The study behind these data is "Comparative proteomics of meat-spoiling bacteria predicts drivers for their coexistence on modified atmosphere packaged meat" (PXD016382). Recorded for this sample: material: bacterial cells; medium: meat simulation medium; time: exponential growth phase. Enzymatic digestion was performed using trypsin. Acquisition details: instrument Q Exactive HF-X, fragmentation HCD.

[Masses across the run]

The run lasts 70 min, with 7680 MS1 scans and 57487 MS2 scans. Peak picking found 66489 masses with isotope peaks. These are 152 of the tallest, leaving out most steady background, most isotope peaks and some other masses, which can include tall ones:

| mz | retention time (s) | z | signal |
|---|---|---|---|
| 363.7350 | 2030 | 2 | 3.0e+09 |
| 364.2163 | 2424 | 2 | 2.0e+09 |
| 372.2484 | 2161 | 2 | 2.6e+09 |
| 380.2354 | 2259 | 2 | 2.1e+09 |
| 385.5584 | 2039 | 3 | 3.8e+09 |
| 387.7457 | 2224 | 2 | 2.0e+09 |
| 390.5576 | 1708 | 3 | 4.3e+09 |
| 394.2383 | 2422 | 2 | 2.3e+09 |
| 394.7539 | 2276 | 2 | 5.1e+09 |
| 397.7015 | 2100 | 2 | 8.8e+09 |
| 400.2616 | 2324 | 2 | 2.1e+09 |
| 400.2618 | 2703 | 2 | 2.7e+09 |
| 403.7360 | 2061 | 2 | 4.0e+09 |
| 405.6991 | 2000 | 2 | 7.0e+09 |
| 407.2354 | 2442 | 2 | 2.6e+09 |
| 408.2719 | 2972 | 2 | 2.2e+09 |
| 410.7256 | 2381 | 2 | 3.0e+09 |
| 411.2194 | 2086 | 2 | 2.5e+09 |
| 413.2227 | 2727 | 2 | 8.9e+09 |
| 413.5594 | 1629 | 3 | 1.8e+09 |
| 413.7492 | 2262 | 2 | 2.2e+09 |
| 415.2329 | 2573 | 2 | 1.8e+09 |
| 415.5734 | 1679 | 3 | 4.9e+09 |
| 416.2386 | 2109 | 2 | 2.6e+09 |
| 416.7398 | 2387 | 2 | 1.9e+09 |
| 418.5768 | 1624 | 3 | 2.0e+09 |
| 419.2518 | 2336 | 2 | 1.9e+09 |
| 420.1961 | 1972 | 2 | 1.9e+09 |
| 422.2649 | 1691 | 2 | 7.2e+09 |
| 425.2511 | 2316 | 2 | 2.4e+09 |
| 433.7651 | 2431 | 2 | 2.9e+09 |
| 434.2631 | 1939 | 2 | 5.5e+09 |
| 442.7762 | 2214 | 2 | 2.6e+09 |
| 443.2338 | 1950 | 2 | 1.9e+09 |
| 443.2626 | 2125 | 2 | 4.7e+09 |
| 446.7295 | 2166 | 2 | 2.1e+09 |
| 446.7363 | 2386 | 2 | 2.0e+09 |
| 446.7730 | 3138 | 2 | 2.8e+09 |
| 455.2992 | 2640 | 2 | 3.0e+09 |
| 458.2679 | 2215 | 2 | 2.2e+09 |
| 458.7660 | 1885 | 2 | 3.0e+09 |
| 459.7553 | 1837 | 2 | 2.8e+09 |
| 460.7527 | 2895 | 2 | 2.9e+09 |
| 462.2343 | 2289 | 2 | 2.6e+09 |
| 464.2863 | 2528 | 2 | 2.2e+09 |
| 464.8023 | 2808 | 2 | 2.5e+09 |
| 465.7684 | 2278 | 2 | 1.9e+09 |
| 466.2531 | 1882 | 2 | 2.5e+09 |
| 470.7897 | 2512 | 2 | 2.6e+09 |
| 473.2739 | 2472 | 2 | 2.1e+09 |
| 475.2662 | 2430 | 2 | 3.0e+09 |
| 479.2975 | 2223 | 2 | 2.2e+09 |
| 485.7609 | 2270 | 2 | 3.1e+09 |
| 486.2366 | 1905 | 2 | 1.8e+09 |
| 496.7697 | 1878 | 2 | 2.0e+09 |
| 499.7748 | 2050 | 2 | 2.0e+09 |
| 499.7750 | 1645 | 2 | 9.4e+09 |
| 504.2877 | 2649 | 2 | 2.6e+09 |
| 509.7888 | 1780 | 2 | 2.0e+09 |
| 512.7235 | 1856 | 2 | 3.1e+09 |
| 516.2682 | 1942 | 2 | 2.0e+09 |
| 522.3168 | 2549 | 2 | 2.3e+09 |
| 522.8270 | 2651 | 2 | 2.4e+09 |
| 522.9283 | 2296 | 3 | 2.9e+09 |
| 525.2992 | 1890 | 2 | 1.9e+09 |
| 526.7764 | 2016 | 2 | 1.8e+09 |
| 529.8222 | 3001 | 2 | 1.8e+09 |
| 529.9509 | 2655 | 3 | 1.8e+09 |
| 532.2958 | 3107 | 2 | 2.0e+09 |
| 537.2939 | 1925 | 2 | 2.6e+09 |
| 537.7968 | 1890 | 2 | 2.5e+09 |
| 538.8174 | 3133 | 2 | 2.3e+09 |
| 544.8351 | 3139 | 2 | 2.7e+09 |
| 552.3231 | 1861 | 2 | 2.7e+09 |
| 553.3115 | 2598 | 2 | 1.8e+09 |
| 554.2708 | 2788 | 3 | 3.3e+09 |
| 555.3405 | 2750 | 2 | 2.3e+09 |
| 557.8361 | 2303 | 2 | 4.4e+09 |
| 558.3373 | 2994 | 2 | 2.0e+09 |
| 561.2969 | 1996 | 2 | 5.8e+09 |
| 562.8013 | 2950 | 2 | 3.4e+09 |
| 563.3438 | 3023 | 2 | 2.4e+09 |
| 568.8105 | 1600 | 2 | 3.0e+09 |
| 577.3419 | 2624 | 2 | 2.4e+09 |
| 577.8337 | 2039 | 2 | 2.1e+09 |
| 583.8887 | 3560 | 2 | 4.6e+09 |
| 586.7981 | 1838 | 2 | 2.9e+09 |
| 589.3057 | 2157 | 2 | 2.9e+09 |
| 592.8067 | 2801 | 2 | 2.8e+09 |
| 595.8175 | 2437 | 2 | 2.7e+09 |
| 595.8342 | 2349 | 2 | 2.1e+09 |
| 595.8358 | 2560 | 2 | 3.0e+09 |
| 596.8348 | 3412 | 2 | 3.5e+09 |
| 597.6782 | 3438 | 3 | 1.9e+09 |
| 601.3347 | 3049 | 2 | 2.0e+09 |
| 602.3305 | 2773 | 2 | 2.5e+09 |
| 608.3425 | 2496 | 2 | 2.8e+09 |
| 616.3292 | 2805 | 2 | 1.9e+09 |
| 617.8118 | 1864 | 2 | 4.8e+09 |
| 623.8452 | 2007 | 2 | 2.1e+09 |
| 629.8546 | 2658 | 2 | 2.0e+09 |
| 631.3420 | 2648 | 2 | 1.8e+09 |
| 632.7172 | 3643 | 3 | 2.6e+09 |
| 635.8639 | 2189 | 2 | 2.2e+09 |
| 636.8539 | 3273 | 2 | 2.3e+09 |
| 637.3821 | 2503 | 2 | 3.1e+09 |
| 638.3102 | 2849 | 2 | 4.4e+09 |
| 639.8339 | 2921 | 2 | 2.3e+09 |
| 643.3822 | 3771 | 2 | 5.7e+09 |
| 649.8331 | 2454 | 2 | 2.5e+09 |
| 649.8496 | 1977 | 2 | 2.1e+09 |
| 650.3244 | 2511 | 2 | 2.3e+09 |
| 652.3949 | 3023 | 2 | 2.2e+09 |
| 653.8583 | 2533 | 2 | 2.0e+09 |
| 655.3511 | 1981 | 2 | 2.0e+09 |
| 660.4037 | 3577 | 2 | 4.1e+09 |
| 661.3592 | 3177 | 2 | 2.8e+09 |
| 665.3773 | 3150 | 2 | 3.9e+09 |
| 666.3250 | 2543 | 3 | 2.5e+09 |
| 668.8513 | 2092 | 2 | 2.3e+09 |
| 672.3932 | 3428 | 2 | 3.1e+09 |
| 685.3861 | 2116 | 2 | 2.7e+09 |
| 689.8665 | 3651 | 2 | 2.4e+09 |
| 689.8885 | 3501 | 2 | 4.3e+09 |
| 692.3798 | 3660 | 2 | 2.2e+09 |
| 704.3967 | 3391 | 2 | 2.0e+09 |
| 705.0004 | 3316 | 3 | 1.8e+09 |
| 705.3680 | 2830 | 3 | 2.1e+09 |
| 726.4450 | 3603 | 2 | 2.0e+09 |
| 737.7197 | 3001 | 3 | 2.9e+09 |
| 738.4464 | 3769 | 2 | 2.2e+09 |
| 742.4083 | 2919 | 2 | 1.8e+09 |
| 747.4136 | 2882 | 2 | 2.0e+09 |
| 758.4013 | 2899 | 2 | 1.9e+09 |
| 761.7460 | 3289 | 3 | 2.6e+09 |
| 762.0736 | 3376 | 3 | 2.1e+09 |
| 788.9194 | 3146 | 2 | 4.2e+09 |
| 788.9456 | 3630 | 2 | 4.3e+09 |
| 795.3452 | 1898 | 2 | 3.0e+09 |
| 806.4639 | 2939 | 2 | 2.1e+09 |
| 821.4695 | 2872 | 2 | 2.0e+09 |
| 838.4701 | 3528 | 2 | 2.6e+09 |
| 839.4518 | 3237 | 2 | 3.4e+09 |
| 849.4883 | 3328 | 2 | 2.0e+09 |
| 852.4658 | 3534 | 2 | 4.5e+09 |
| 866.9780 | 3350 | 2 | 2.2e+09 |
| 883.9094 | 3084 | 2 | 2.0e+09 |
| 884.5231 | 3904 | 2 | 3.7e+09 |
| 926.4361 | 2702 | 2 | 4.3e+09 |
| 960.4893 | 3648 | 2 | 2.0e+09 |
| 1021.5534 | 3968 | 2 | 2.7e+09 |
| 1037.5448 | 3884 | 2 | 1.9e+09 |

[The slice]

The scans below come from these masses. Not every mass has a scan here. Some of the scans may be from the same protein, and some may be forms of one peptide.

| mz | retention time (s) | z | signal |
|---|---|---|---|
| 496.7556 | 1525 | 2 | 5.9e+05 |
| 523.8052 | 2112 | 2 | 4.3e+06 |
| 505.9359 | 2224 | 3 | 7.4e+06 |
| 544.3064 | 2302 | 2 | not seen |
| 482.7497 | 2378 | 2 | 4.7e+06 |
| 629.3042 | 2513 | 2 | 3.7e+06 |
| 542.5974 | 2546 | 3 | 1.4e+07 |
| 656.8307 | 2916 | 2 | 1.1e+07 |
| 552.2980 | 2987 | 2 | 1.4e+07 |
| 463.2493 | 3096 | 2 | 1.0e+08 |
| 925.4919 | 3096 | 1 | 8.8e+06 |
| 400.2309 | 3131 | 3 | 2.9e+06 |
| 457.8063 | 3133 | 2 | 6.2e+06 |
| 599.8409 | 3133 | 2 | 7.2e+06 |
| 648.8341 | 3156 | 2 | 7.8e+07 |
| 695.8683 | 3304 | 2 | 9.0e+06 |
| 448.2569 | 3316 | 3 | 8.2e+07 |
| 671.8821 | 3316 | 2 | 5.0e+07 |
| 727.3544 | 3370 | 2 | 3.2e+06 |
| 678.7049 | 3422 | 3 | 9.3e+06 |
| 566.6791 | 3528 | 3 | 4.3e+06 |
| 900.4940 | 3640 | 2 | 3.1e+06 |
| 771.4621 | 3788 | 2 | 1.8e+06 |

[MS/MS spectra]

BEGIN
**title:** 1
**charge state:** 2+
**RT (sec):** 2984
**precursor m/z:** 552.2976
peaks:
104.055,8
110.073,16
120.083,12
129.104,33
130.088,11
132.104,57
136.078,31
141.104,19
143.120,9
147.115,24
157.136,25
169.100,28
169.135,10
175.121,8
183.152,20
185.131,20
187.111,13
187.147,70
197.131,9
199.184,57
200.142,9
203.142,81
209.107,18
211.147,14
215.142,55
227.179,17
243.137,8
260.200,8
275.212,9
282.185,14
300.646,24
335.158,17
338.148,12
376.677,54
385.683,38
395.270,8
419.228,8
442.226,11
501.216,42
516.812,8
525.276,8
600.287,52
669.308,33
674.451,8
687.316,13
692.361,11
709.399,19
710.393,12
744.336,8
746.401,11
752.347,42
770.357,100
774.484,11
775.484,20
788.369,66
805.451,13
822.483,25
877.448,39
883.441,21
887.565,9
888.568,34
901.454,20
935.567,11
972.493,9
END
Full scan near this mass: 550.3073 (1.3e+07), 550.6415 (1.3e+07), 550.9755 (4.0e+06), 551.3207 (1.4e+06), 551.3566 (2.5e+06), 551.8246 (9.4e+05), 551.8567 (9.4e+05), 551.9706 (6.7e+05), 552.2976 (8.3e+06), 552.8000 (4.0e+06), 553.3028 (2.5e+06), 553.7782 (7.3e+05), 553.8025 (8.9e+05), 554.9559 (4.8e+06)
Best match: HAEYVSTLAL
Estimated confidence: very strong, 99%
Source protein: Adenylosuccinate lyase (CNY62_09015, A0A1D2LXH2)
Peaks accounted for: [(110.073, "imm H"), (132.104, "y1"), (136.078, "imm Y"), (169.100, "internal-VS-H2O"), (185.131, "y2-H2O"), (187.111, "internal-VS"), (187.147, "internal-TL-CO"), (197.131, "internal-TL-H2O"), (203.142, "y2"), (209.107, "b2"), (215.142, "internal-TL"), (300.646, "b5 2+"), (335.158, "b6-H2O 2+"), (338.148, "b3"), (385.683, "b7-H2O 2+"), (442.226, "b8-H2O 2+"), (501.216, "b4"), (600.287, "b5"), (669.308, "b6-H2O"), (687.316, "b6"), (770.357, "b7-H2O"), (788.369, "b7"), (883.441, "b8-H2O"), (901.454, "b8"), (972.493, "b9")]

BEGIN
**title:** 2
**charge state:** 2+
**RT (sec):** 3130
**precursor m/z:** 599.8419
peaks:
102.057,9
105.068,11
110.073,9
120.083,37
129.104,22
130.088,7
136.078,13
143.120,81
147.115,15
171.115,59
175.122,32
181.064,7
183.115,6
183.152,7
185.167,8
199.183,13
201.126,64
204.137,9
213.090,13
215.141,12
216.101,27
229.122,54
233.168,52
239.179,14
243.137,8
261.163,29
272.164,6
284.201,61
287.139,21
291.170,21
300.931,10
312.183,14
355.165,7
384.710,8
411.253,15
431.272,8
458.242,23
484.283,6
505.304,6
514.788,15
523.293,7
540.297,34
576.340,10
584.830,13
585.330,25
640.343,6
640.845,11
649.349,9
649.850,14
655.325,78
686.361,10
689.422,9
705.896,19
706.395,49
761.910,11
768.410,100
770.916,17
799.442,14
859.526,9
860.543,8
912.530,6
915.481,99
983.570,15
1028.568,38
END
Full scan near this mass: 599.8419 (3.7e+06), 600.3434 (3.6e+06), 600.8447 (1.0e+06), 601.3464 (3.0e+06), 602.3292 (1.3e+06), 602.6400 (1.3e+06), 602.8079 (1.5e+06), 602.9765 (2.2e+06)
Best match: GILFLDEVHR
Estimated confidence: very strong, 99%
Source protein: Putative transcriptional regulator (NifA/NtrC family), LevR (BTBSAS_40058, A0A1D2KTN0)
Peaks accounted for: [(102.057, "imm E"), (110.073, "imm H"), (120.083, "imm F"), (143.120, "a2"), (171.115, "b2"), (175.122, "y1"), (201.126, "internal-LD-CO"), (229.122, "internal-LD"), (233.168, "internal-LF-CO"), (261.163, "internal-LF"), (284.201, "b3"), (312.183, "y2"), (384.710, "y6 2+"), (411.253, "y3"), (431.272, "b4"), (458.242, "y7 2+"), (514.788, "y8 2+"), (540.297, "y4"), (655.325, "y5"), (768.410, "y6"), (915.481, "y7"), (1028.568, "y8")]

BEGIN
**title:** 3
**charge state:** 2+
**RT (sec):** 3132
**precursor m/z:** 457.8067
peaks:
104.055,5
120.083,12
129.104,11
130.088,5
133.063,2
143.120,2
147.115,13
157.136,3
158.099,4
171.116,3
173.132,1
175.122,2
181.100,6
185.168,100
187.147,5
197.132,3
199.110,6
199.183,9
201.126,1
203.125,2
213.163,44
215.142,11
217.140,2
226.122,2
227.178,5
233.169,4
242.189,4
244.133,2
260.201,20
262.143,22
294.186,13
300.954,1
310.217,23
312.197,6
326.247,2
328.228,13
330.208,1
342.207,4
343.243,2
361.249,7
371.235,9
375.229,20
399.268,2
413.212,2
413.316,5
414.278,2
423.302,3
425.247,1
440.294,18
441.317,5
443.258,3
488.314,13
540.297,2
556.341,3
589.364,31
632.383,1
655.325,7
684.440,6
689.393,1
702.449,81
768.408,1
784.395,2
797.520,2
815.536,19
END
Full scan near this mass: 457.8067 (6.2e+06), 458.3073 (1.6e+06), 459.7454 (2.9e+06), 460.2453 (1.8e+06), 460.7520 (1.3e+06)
Best match: VLLTLIDK
Estimated confidence: very strong, 99%
Source protein: Adenylosuccinate lyase (CNY62_09015, A0A1D2LXH2)
Peaks accounted for: [(129.104, "y1-H2O"), (130.088, "y1-NH3"), (147.115, "y1"), (185.168, "a2"), (187.147, "internal-LT-CO"), (197.132, "internal-LT-H2O"), (199.183, "internal-LL-CO"), (213.163, "b2"), (215.142, "internal-LT"), (227.178, "internal-LL"), (244.133, "y2-H2O"), (262.143, "y2"), (310.217, "internal-LLT-H2O"), (326.247, "b3"), (328.228, "internal-LLT"), (342.207, "internal-LID"), (375.229, "y3"), (399.268, "y7-H2O 2+"), (441.317, "internal-LLTL"), (443.258, "internal-TLID"), (488.314, "y4"), (589.364, "y5"), (684.440, "y6-H2O"), (702.449, "y6"), (797.520, "y7-H2O"), (815.536, "y7")]

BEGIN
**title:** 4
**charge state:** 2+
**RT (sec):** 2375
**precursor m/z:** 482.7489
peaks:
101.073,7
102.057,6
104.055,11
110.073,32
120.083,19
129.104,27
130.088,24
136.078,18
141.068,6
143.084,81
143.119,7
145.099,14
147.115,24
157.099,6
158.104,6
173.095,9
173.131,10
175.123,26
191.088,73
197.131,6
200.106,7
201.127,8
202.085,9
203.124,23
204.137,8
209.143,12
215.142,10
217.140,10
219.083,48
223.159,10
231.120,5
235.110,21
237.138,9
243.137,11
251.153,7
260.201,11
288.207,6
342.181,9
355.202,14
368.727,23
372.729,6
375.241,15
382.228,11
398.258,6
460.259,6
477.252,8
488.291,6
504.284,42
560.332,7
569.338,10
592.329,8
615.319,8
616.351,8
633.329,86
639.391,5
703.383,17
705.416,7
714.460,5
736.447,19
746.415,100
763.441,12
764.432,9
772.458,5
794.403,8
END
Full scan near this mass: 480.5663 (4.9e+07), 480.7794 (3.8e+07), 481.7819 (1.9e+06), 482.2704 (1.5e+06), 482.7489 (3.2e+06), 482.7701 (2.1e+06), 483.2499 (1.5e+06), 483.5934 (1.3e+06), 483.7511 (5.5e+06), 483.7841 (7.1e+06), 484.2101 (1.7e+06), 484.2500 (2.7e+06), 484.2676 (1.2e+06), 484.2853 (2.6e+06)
Best match: SMIEESLR
Estimated confidence: very strong, 99%
Source protein: Putative transcriptional regulator (NifA/NtrC family), LevR (BTBSAS_40058, A0A1D2KTN0)
Peaks accounted for: [(102.057, "imm E"), (104.055, "imm M"), (175.123, "y1"), (191.088, "a2"), (219.083, "b2"), (288.207, "y2"), (375.241, "y3"), (504.284, "y4"), (615.319, "y5-H2O"), (633.329, "y5"), (746.415, "y6")]

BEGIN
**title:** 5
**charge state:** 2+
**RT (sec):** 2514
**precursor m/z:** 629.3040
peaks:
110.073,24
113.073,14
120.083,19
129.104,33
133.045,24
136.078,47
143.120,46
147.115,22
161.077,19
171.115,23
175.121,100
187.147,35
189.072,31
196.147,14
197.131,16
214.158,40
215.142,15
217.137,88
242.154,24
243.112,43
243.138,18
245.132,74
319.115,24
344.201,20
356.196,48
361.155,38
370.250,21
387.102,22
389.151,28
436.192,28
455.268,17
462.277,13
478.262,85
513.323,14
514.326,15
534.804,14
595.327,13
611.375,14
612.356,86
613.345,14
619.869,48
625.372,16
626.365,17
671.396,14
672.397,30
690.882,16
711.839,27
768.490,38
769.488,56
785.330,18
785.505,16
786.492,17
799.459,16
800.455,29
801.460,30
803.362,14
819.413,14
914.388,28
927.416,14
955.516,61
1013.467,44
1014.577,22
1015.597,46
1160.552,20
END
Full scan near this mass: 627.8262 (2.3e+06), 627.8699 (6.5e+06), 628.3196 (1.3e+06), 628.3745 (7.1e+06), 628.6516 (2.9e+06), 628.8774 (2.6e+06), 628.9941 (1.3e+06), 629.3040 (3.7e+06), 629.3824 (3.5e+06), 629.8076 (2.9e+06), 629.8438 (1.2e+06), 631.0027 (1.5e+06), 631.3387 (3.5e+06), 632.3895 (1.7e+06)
Best match: PFVESYVC[+57.0215]EK
Estimated confidence: weak, 60%
Source protein: Adenylosuccinate lyase (CNY62_09015, A0A1D2LXH2), if the peptide is right
Peaks accounted for: [(120.083, "imm F"), (129.104, "y1-H2O"), (133.045, "imm C(cam)"), (136.078, "imm Y"), (147.115, "y1"), (217.137, "a2"), (245.132, "b2"), (344.201, "b3"), (389.151, "internal-VC[+57.0215]E"), (436.192, "y3"), (1013.467, "y8"), (1160.552, "y9")]

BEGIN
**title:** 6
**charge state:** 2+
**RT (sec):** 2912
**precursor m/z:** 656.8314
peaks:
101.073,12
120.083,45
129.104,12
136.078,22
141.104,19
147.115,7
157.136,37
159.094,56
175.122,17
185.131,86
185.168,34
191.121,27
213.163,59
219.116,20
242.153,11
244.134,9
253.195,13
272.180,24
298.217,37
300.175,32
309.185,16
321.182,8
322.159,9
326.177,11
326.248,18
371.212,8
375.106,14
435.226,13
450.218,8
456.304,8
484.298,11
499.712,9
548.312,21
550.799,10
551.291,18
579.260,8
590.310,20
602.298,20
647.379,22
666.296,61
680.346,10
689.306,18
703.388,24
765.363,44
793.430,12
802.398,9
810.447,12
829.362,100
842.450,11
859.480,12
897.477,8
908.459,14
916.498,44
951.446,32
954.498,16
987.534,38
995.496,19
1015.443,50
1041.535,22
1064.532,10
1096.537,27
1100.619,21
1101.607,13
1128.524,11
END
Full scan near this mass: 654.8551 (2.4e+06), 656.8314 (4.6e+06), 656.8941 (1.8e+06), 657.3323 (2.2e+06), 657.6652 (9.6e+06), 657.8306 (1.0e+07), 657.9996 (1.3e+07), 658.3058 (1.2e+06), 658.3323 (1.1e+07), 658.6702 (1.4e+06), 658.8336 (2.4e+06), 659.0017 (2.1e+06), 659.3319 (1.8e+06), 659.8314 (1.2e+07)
Best match: LALWYSEM[+15.9949]QR
Estimated confidence: very strong, 99%
Source protein: Adenylosuccinate lyase (CNY62_09015, A0A1D2LXH2)
Peaks accounted for: [(101.073, "imm Q"), (136.078, "imm Y"), (157.136, "a2"), (159.094, "imm W"), (175.122, "y1"), (185.131, "b2"), (298.217, "b3"), (371.212, "internal-ALW"), (450.218, "y3"), (456.304, "a4"), (484.298, "b4"), (499.712, "y7-NH3 2+"), (579.260, "y4"), (602.298, "y5-CH4SO"), (666.296, "y5"), (765.363, "y6-CH4SO"), (829.362, "y6"), (951.446, "y7-CH4SO"), (1015.443, "y7"), (1064.532, "y8-CH4SO"), (1128.524, "y8")]
Probably co-isolated: FATSDLNDLYR, 2+, precursor 657.83. Ions: b2 219.116, y5 680.346, y6 793.430, y7 908.459, y8 995.496, y9 1096.537

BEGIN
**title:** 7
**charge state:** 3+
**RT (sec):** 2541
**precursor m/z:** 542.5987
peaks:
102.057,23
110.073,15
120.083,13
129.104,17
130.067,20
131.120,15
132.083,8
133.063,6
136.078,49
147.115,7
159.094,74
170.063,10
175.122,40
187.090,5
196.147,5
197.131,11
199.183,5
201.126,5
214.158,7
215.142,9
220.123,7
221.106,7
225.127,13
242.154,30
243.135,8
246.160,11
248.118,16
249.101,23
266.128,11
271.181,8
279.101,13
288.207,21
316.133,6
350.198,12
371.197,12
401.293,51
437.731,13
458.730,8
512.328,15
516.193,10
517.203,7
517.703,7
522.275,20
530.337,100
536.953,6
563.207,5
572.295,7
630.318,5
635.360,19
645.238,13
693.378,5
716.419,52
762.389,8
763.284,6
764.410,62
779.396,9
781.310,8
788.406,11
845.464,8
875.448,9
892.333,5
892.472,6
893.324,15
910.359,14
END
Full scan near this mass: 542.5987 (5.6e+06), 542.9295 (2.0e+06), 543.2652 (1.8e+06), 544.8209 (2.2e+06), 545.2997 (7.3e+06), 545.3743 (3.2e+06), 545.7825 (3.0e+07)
Best match: QHPC[+57.0215]GSNEWEIIR
Estimated confidence: very strong, 99%
Source protein: DUF951 domain-containing protein (BTBSAS_60085, A0A291BXQ3)
Peaks accounted for: [(102.057, "imm E"), (110.073, "imm H"), (159.094, "imm W"), (175.122, "y1"), (215.142, "internal-EI-CO"), (225.127, "internal-EI-H2O"), (243.135, "internal-EI"), (248.118, "b2-H2O"), (249.101, "b2-NH3"), (266.128, "b2"), (271.181, "y2-NH3"), (288.207, "y2"), (316.133, "internal-EW"), (350.198, "y5-NH3 2+"), (401.293, "y3"), (512.328, "y4-H2O"), (516.193, "internal-PC[+57.0215]GSN"), (530.337, "y4"), (563.207, "b5-NH3"), (645.238, "internal-PC[+57.0215]GSNE"), (716.419, "y5"), (781.310, "b7"), (845.464, "y6"), (910.359, "b8")]

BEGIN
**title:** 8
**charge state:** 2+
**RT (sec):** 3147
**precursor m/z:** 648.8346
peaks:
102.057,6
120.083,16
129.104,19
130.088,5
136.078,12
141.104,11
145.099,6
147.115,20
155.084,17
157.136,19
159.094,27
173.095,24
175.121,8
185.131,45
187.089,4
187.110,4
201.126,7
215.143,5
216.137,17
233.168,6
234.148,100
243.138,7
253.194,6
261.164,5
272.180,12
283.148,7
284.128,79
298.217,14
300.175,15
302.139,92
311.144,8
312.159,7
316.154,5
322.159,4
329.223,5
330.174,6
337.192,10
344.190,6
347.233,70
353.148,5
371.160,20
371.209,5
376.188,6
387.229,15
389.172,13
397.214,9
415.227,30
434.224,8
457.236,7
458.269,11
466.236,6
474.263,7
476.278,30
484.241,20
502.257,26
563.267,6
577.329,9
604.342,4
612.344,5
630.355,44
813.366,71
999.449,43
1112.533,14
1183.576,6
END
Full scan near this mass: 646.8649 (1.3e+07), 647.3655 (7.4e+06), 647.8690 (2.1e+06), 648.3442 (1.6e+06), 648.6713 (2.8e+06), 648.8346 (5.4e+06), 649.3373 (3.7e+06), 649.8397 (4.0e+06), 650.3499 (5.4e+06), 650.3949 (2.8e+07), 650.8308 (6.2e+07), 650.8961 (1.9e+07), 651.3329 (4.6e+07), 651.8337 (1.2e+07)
Compared with scan 6, this peptide measures about 15.99 Da lighter. The peaks in common include scan 6's b2, b3 and y1. Shifted by that mass: that scan's y3 to 434.224, y4 to 563.267, y6 to 813.366, y7 to 999.449, y8 to 1112.533.
Best match: LALWYSEMQR
Estimated confidence: very strong, 99%
Source protein: Adenylosuccinate lyase (CNY62_09015, A0A1D2LXH2)
Peaks accounted for: [(102.057, "imm E"), (136.078, "imm Y"), (157.136, "a2"), (159.094, "imm W"), (175.121, "y1"), (185.131, "b2"), (298.217, "b3"), (434.224, "y3"), (563.267, "y4"), (813.366, "y6"), (999.449, "y7"), (1112.533, "y8"), (1183.576, "y9")]

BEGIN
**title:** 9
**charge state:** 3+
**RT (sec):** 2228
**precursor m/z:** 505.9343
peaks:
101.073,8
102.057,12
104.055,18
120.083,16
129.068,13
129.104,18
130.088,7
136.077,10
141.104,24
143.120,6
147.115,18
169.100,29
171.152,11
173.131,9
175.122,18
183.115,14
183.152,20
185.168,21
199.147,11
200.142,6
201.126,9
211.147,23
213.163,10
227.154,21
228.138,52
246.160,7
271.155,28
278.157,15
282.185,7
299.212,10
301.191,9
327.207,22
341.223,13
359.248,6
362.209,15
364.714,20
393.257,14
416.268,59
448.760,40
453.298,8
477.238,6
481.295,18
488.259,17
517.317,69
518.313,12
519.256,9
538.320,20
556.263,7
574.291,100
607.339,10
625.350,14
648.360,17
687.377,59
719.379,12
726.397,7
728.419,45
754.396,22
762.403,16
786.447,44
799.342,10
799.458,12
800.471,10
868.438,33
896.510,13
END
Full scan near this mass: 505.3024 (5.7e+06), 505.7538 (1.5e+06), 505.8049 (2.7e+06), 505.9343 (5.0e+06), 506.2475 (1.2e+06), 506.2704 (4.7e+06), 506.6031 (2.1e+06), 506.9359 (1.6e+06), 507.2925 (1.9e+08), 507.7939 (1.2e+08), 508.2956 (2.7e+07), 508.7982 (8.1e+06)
Best match: RNPIGSENMTGLAR
Estimated confidence: very strong, 99%
Source protein: Adenylosuccinate lyase (CNY62_09015, A0A1D2LXH2)
Peaks accounted for: [(102.057, "imm E"), (104.055, "imm M"), (175.122, "y1"), (246.160, "y2"), (271.155, "b2"), (359.248, "y3"), (416.268, "y4"), (453.298, "a4"), (481.295, "b4"), (517.317, "y5"), (538.320, "b5"), (607.339, "b6-H2O"), (625.350, "b6"), (648.360, "y6"), (726.397, "a7"), (754.396, "b7"), (762.403, "y7"), (868.438, "b8")]
Probably co-isolated: IPAPIHSFK, 2+, precursor 505.30. Ions: y1 147.115, b2 211.147, b3 282.185, y6 728.419, y7 799.458, y8 896.510

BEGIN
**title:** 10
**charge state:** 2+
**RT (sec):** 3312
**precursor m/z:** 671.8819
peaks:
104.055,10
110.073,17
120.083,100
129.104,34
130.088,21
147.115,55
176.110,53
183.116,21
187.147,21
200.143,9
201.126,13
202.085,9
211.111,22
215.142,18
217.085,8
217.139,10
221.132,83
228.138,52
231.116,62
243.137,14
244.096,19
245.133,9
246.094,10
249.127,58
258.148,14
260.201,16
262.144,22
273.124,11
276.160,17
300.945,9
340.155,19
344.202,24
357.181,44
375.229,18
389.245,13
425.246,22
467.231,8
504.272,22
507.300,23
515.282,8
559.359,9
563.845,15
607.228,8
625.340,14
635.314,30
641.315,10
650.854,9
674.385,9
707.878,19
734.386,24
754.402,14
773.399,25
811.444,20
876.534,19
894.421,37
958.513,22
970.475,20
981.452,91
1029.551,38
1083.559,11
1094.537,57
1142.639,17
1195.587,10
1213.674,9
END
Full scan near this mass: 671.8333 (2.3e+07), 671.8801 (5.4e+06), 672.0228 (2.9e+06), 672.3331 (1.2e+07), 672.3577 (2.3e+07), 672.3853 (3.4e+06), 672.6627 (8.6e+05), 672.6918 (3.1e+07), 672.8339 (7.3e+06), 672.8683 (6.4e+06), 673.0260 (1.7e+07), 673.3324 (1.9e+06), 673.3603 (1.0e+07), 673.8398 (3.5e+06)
Best match: TDLHNFIEIIK
Estimated confidence: very strong, 99%
Source protein: Adenylosuccinate lyase (CNY62_09015, A0A1D2LXH2)
Peaks accounted for: [(110.073, "imm H"), (120.083, "imm F"), (129.104, "y1-H2O"), (130.088, "y1-NH3"), (147.115, "y1"), (217.085, "b2"), (260.201, "y2"), (467.231, "b4"), (507.300, "y8 2+"), (563.845, "y9 2+"), (876.534, "y7"), (970.475, "b8"), (1083.559, "b9")]
Probably co-isolated: FTLSC[+57.0215]VMEIDK, 2+, precursor 671.83. Ions: b2 249.127, y2 262.144, y3 375.229, y4 504.272, y5 635.314, y6 734.386, y7 894.421, y8 981.452, y9 1094.537, y10 1195.587

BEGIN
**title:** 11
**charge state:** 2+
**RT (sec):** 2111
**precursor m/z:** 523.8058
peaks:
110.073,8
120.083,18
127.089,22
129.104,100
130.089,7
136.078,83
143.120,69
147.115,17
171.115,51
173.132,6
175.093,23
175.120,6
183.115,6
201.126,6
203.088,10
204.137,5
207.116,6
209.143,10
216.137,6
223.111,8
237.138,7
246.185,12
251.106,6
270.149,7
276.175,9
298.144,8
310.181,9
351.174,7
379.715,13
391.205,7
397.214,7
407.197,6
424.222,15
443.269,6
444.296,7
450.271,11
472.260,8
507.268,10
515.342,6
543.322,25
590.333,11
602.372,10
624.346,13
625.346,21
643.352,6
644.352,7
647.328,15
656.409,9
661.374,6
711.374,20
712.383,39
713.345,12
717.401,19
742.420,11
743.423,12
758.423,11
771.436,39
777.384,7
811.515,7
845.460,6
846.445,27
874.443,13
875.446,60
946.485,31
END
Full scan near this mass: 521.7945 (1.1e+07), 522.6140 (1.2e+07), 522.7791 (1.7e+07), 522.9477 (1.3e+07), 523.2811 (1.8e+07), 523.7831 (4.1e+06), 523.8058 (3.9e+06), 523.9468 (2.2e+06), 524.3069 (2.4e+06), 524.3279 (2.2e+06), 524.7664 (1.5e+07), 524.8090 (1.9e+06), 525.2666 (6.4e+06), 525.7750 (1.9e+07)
Best match: FKDLPAEVK
Estimated confidence: strong, 90%
Source protein: Putative transcriptional regulator (NifA/NtrC family), LevR (BTBSAS_40058, A0A1D2KTN0)
Peaks accounted for: [(120.083, "imm F"), (129.104, "y1-H2O"), (130.089, "y1-NH3"), (147.115, "y1"), (246.185, "y2"), (276.175, "b2"), (391.205, "b3"), (450.271, "y8 2+"), (543.322, "y5"), (656.409, "y6"), (771.436, "y7")]
Probably co-isolated: SKQEIGVIGM[+15.9949]GVM[+15.9949]GK, 3+, precursor 522.61. Ions: y2 204.137, b2 216.137, y3 351.174, y5 507.268, b6 643.352, b7 742.420

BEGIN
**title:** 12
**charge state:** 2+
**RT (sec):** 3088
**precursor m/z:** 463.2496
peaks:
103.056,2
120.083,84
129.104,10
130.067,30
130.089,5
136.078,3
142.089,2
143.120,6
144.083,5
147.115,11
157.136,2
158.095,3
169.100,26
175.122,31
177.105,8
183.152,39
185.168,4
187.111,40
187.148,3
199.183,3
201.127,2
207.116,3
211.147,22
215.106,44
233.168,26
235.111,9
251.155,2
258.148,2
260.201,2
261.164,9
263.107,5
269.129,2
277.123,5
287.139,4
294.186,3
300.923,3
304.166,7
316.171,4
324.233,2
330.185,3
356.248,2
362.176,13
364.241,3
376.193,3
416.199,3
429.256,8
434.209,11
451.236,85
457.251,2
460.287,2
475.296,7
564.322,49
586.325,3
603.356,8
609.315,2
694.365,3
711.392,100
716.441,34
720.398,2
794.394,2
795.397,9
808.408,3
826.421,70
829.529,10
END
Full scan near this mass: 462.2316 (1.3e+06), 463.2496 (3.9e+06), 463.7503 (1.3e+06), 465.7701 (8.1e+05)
Best match: VDFIFER
Estimated confidence: very strong, 99%
Source protein: Adenylosuccinate lyase (CNY62_09015, A0A1D2LXH2)
Peaks accounted for: [(120.083, "imm F"), (158.095, "y1-NH3"), (175.122, "y1"), (187.111, "a2"), (215.106, "b2"), (233.168, "internal-FI-CO"), (235.111, "internal-DF-CO"), (261.164, "internal-FI"), (263.107, "internal-DF"), (277.123, "internal-FE"), (287.139, "y2-NH3"), (304.166, "y2"), (362.176, "b3"), (376.193, "internal-DFI"), (434.209, "y3-NH3"), (451.236, "y3"), (457.251, "b4-H2O"), (564.322, "y4"), (694.365, "y5-NH3"), (711.392, "y5"), (808.408, "y6-H2O"), (826.421, "y6")]

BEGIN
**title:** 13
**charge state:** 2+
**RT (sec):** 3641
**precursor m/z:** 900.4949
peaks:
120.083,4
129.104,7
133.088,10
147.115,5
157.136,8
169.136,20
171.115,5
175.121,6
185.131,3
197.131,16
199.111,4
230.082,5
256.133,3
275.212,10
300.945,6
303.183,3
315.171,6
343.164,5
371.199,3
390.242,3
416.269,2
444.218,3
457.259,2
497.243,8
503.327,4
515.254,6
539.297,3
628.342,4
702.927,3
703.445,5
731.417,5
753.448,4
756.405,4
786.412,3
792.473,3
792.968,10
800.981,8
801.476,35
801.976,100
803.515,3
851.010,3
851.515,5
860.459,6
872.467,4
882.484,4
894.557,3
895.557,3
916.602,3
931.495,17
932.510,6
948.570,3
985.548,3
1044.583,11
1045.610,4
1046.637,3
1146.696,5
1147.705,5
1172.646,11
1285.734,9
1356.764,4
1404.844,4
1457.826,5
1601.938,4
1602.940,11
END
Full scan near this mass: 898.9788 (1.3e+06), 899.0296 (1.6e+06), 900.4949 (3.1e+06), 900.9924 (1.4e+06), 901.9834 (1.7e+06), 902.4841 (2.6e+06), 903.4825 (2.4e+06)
Best match: N[+0.9840]GGITALQIAESVEIQR
Estimated confidence: very strong, 98%
Source protein: Putative transcriptional regulator (NifA/NtrC family), LevR (BTBSAS_40058, A0A1D2KTN0)
Peaks accounted for: [(175.121, "y1"), (230.082, "b3"), (303.183, "y2"), (315.171, "a4"), (343.164, "b4"), (371.199, "internal-EIQ"), (416.269, "y3"), (444.218, "b5"), (497.243, "b6-H2O"), (515.254, "b6"), (628.342, "b7"), (731.417, "y6"), (756.405, "b8"), (860.459, "y7"), (931.495, "y8"), (1044.583, "y9"), (1172.646, "y10"), (1285.734, "y11"), (1356.764, "y12"), (1457.826, "y13")]

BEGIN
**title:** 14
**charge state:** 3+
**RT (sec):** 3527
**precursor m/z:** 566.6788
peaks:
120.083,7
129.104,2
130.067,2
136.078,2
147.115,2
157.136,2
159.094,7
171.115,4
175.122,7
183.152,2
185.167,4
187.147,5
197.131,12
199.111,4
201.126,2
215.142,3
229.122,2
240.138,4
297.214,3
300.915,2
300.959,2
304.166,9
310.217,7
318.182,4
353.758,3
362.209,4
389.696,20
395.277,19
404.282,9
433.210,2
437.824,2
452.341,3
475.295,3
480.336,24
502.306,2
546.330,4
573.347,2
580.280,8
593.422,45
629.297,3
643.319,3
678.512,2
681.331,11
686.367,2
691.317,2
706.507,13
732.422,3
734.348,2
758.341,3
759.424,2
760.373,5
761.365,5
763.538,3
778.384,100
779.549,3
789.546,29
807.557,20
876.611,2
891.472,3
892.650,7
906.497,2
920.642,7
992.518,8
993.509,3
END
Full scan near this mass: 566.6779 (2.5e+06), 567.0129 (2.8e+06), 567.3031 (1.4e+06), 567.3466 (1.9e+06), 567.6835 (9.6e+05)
Best match: RIPIIITIPTFEER
Estimated confidence: very strong, 99%
Source protein: Putative transcriptional regulator (NifA/NtrC family), LevR (BTBSAS_40058, A0A1D2KTN0)
Peaks accounted for: [(120.083, "imm F"), (171.115, "internal-PT-CO"), (175.122, "y1"), (187.147, "internal-IT-CO"), (197.131, "internal-IT-H2O"), (199.111, "internal-PT"), (215.142, "internal-IT"), (297.214, "b5 2+"), (304.166, "y2"), (353.758, "b6 2+"), (389.696, "y6 2+"), (395.277, "b7-H2O 2+"), (404.282, "b7 2+"), (433.210, "y3"), (452.341, "a4"), (480.336, "b4"), (580.280, "y4"), (593.422, "b5"), (678.512, "a6"), (681.331, "y5"), (706.507, "b6"), (760.373, "y6-H2O"), (761.365, "y6-NH3"), (778.384, "y6"), (789.546, "b7-H2O"), (807.557, "b7"), (891.472, "y7"), (892.650, "a8"), (920.642, "b8"), (992.518, "y8")]

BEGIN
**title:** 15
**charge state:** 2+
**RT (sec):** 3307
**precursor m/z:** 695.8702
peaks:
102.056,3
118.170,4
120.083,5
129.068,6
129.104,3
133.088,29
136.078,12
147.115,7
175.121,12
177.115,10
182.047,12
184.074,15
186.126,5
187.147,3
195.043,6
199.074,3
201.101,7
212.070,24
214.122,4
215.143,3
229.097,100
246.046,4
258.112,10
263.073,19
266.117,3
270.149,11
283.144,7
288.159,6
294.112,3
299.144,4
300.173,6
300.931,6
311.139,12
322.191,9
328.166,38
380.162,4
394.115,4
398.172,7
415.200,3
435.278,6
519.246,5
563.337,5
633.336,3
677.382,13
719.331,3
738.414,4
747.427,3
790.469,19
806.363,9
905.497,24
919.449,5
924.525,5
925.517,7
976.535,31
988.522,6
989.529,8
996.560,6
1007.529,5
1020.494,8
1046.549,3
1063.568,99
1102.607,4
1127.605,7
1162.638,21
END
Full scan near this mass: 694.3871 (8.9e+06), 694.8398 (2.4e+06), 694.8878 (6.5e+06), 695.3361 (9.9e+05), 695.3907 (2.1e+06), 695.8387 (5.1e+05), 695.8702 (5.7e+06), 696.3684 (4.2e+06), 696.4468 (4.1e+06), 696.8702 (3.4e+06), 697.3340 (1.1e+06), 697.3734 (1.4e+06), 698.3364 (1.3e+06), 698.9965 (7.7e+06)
Best match: NNVSADLNQLFR
Estimated confidence: very strong, 99%
Source protein: Putative transcriptional regulator (NifA/NtrC family), LevR (BTBSAS_40058, A0A1D2KTN0)
Peaks accounted for: [(120.083, "imm F"), (175.121, "y1"), (186.126, "internal-NV-CO"), (201.101, "a2"), (212.070, "b2-NH3"), (214.122, "internal-NV"), (229.097, "b2"), (300.173, "a3"), (311.139, "b3-NH3"), (322.191, "y2"), (328.166, "b3"), (398.172, "b4-NH3"), (415.200, "b4"), (435.278, "y3"), (563.337, "y4"), (677.382, "y5"), (790.469, "y6"), (905.497, "y7"), (976.535, "y8"), (1046.549, "y9-NH3"), (1063.568, "y9"), (1162.638, "y10")]

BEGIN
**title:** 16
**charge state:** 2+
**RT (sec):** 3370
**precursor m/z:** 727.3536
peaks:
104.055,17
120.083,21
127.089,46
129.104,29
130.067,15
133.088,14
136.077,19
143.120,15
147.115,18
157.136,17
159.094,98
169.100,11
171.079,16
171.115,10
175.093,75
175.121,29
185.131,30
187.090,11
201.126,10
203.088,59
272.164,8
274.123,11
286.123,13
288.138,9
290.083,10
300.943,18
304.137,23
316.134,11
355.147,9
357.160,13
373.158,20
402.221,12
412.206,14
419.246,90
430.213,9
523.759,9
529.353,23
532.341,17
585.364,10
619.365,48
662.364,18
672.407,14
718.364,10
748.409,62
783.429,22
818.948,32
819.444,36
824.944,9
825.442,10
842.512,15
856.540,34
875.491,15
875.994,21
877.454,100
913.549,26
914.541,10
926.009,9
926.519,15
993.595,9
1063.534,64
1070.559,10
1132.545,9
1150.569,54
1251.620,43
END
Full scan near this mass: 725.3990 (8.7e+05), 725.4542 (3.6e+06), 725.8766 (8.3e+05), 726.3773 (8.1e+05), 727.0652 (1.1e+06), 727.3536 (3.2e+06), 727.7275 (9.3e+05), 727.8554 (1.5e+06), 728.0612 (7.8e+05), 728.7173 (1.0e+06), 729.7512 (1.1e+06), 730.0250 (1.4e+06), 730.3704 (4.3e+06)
Best match: AMTSWEESLPFR
Estimated confidence: very strong, 99%
Source protein: Adenylosuccinate lyase (CNY62_09015, A0A1D2LXH2)
Peaks accounted for: [(104.055, "imm M"), (120.083, "imm F"), (159.094, "imm W"), (175.093, "a2"), (175.121, "y1"), (201.126, "internal-SL"), (203.088, "b2"), (274.123, "internal-SW"), (286.123, "b3-H2O"), (288.138, "internal-WE-CO"), (304.137, "b3"), (316.134, "internal-WE"), (373.158, "b4-H2O"), (402.221, "y3-NH3"), (419.246, "y3"), (523.759, "y8-NH3 2+"), (619.365, "y5"), (748.409, "y6"), (877.454, "y7"), (1063.534, "y8"), (1150.569, "y9"), (1251.620, "y10")]

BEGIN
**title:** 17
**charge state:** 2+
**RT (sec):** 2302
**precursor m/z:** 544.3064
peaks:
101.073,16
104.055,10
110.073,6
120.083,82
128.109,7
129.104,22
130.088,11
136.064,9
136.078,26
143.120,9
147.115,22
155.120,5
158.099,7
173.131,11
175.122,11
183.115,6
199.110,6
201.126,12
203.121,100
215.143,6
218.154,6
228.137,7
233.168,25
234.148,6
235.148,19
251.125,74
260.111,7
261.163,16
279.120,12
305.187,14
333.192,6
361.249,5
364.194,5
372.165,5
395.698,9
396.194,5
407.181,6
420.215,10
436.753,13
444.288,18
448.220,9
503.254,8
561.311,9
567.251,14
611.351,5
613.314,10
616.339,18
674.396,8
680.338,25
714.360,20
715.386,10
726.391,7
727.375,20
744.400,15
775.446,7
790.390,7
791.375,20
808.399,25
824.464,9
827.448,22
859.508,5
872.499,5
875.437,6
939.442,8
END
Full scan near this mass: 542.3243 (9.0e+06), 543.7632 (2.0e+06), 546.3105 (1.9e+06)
Best match: FLLTTEAHR
Estimated confidence: strong, 95%
Source protein: Putative transcriptional regulator (NifA/NtrC family), LevR (BTBSAS_40058, A0A1D2KTN0)
Peaks accounted for: [(110.073, "imm H"), (120.083, "imm F"), (175.122, "y1"), (233.168, "a2"), (261.163, "b2"), (613.314, "y5"), (714.360, "y6"), (827.448, "y7")]
Probably co-isolated: FMQLM[+15.9949]DSAK, 2+, precursor 543.76. Ions: y1 147.115, y2 218.154, b2 279.120, y3 305.187, b3 407.181, y4 420.215, y5 567.251, y6 680.338, y7 808.399, y8 939.442

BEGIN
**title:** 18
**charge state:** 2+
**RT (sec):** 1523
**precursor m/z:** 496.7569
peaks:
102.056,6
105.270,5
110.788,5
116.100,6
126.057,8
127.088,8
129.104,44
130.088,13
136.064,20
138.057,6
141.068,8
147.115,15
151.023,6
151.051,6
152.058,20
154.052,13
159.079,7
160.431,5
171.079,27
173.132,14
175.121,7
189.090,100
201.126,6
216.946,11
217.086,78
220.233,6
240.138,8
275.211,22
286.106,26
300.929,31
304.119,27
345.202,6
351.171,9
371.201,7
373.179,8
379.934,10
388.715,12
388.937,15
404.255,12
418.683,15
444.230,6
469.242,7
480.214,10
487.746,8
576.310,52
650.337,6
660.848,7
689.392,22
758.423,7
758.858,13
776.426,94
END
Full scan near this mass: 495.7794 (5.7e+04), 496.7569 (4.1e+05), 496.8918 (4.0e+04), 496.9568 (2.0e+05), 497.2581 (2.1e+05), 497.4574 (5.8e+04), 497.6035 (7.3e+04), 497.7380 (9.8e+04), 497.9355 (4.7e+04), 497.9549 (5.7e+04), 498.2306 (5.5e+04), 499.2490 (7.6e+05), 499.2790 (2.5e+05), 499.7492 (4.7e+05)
Best match: SESLGDEKK
Estimated confidence: very strong, 99%
Source protein: Adenylosuccinate lyase (CNY62_09015, A0A1D2LXH2)
Peaks accounted for: [(102.056, "imm E"), (129.104, "y1-H2O"), (130.088, "y1-NH3"), (147.115, "y1"), (173.132, "internal-SL-CO"), (189.090, "a2"), (201.126, "internal-SL"), (217.086, "b2"), (275.211, "y2"), (286.106, "b3-H2O"), (304.119, "b3"), (345.202, "y6 2+"), (373.179, "internal-DEK"), (388.715, "y7 2+"), (404.255, "y3"), (444.230, "y8-H2O 2+"), (487.746, "precursor-H2O 2+"), (576.310, "y5"), (689.392, "y6"), (758.423, "y7-H2O"), (776.426, "y7")]

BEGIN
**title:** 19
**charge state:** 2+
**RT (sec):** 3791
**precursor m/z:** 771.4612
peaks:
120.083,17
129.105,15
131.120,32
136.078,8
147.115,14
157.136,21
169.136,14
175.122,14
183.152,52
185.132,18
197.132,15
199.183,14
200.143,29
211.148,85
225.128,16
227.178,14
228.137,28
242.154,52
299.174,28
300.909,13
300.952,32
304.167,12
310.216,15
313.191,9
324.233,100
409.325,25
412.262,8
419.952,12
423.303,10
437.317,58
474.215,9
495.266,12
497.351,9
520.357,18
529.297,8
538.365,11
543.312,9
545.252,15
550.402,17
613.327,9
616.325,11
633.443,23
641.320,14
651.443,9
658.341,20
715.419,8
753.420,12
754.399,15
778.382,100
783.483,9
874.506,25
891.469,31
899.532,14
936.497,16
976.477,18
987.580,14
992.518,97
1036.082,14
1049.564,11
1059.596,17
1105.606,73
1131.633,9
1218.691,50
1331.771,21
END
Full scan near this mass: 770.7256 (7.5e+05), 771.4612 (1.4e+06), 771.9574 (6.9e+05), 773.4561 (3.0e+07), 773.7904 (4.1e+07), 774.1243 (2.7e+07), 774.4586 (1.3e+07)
Compared with scan 14, the neutral mass is about 156.11 Da lighter. Recurring here: that scan's y1, y2, y6, y7 and y8. Shifted by that mass: scan 14's b4 to 324.233 (b3 here), b5 to 437.317 (b4 here), b6 to 550.402 (b5 here).
Best match: IPIIITIPTFEER
Estimated confidence: very strong, 99%
Source protein: Putative transcriptional regulator (NifA/NtrC family), LevR (BTBSAS_40058, A0A1D2KTN0)
Peaks accounted for: [(120.083, "imm F"), (175.122, "y1"), (183.152, "a2"), (199.183, "internal-II-CO"), (211.148, "b2"), (227.178, "internal-II"), (304.167, "y2"), (324.233, "b3"), (409.325, "a4"), (437.317, "b4"), (538.365, "internal-PIIIT"), (550.402, "b5"), (633.443, "b6-H2O"), (778.382, "y6"), (891.469, "y7"), (992.518, "y8"), (1105.606, "y9"), (1218.691, "y10"), (1331.771, "y11")]

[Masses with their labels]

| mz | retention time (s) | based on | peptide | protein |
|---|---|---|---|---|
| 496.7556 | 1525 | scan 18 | SESLGDEKK | Adenylosuccinate lyase (A0A1D2LXH2) |
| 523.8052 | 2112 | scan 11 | FKDLPAEVK | Putative transcriptional regulator (NifA/NtrC family), LevR (A0A1D2KTN0) |
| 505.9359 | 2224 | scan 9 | RNPIGSENMTGLAR | Adenylosuccinate lyase (A0A1D2LXH2) |
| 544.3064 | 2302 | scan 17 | FLLTTEAHR | Putative transcriptional regulator (NifA/NtrC family), LevR (A0A1D2KTN0) |
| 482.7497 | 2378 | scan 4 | SMIEESLR | Putative transcriptional regulator (NifA/NtrC family), LevR (A0A1D2KTN0) |
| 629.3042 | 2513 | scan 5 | PFVESYVC[+57.0215]EK (uncertain) | Adenylosuccinate lyase (A0A1D2LXH2), if the peptide is right |
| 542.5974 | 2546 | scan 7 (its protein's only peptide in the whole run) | QHPC[+57.0215]GSNEWEIIR | DUF951 domain-containing protein (A0A291BXQ3) (rests on one peptide) |
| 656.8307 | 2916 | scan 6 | LALWYSEM[+15.9949]QR | Adenylosuccinate lyase (A0A1D2LXH2) |
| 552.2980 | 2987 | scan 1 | HAEYVSTLAL | Adenylosuccinate lyase (A0A1D2LXH2) |
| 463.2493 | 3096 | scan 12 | VDFIFER | Adenylosuccinate lyase (A0A1D2LXH2) |
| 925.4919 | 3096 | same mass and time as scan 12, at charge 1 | VDFIFER | Adenylosuccinate lyase (A0A1D2LXH2) |
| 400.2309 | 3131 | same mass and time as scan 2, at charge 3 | GILFLDEVHR | Putative transcriptional regulator (NifA/NtrC family), LevR (A0A1D2KTN0) |
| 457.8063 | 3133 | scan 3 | VLLTLIDK | Adenylosuccinate lyase (A0A1D2LXH2) |
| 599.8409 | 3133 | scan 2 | GILFLDEVHR | Putative transcriptional regulator (NifA/NtrC family), LevR (A0A1D2KTN0) |
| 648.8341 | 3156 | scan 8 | LALWYSEMQR | Adenylosuccinate lyase (A0A1D2LXH2) |
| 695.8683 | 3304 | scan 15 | NNVSADLNQLFR | Putative transcriptional regulator (NifA/NtrC family), LevR (A0A1D2KTN0) |
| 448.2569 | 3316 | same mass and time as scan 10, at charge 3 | TDLHNFIEIIK | Adenylosuccinate lyase (A0A1D2LXH2) |
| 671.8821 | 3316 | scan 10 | TDLHNFIEIIK | Adenylosuccinate lyase (A0A1D2LXH2) |
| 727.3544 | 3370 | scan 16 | AMTSWEESLPFR | Adenylosuccinate lyase (A0A1D2LXH2) |
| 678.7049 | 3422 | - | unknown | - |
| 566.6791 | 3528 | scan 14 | RIPIIITIPTFEER | Putative transcriptional regulator (NifA/NtrC family), LevR (A0A1D2KTN0) |
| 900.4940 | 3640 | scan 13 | N[+0.9840]GGITALQIAESVEIQR | Putative transcriptional regulator (NifA/NtrC family), LevR (A0A1D2KTN0) |
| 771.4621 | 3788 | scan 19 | IPIIITIPTFEER | Putative transcriptional regulator (NifA/NtrC family), LevR (A0A1D2KTN0) |

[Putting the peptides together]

- Scans 1, 3, 6, 8, 9, 10, 12, 16 and 18: 8 peptides of Adenylosuccinate lyase (CNY62_09015, A0A1D2LXH2). These scans cover residues 78-86, 115-125, 154-163, 219-228, 269-282, 357-364, 379-390 and 421-427 of its 433 residues. Scan 5 may belong here too.
- Scans 2, 4, 11, 13, 14, 15, 17 and 19: 8 peptides of Putative transcriptional regulator (NifA/NtrC family), LevR (BTBSAS_40058, A0A1D2KTN0). These scans cover residues 26-54, 217-226, 279-292, 303-311, 363-371 and 485-492 of its 943 residues.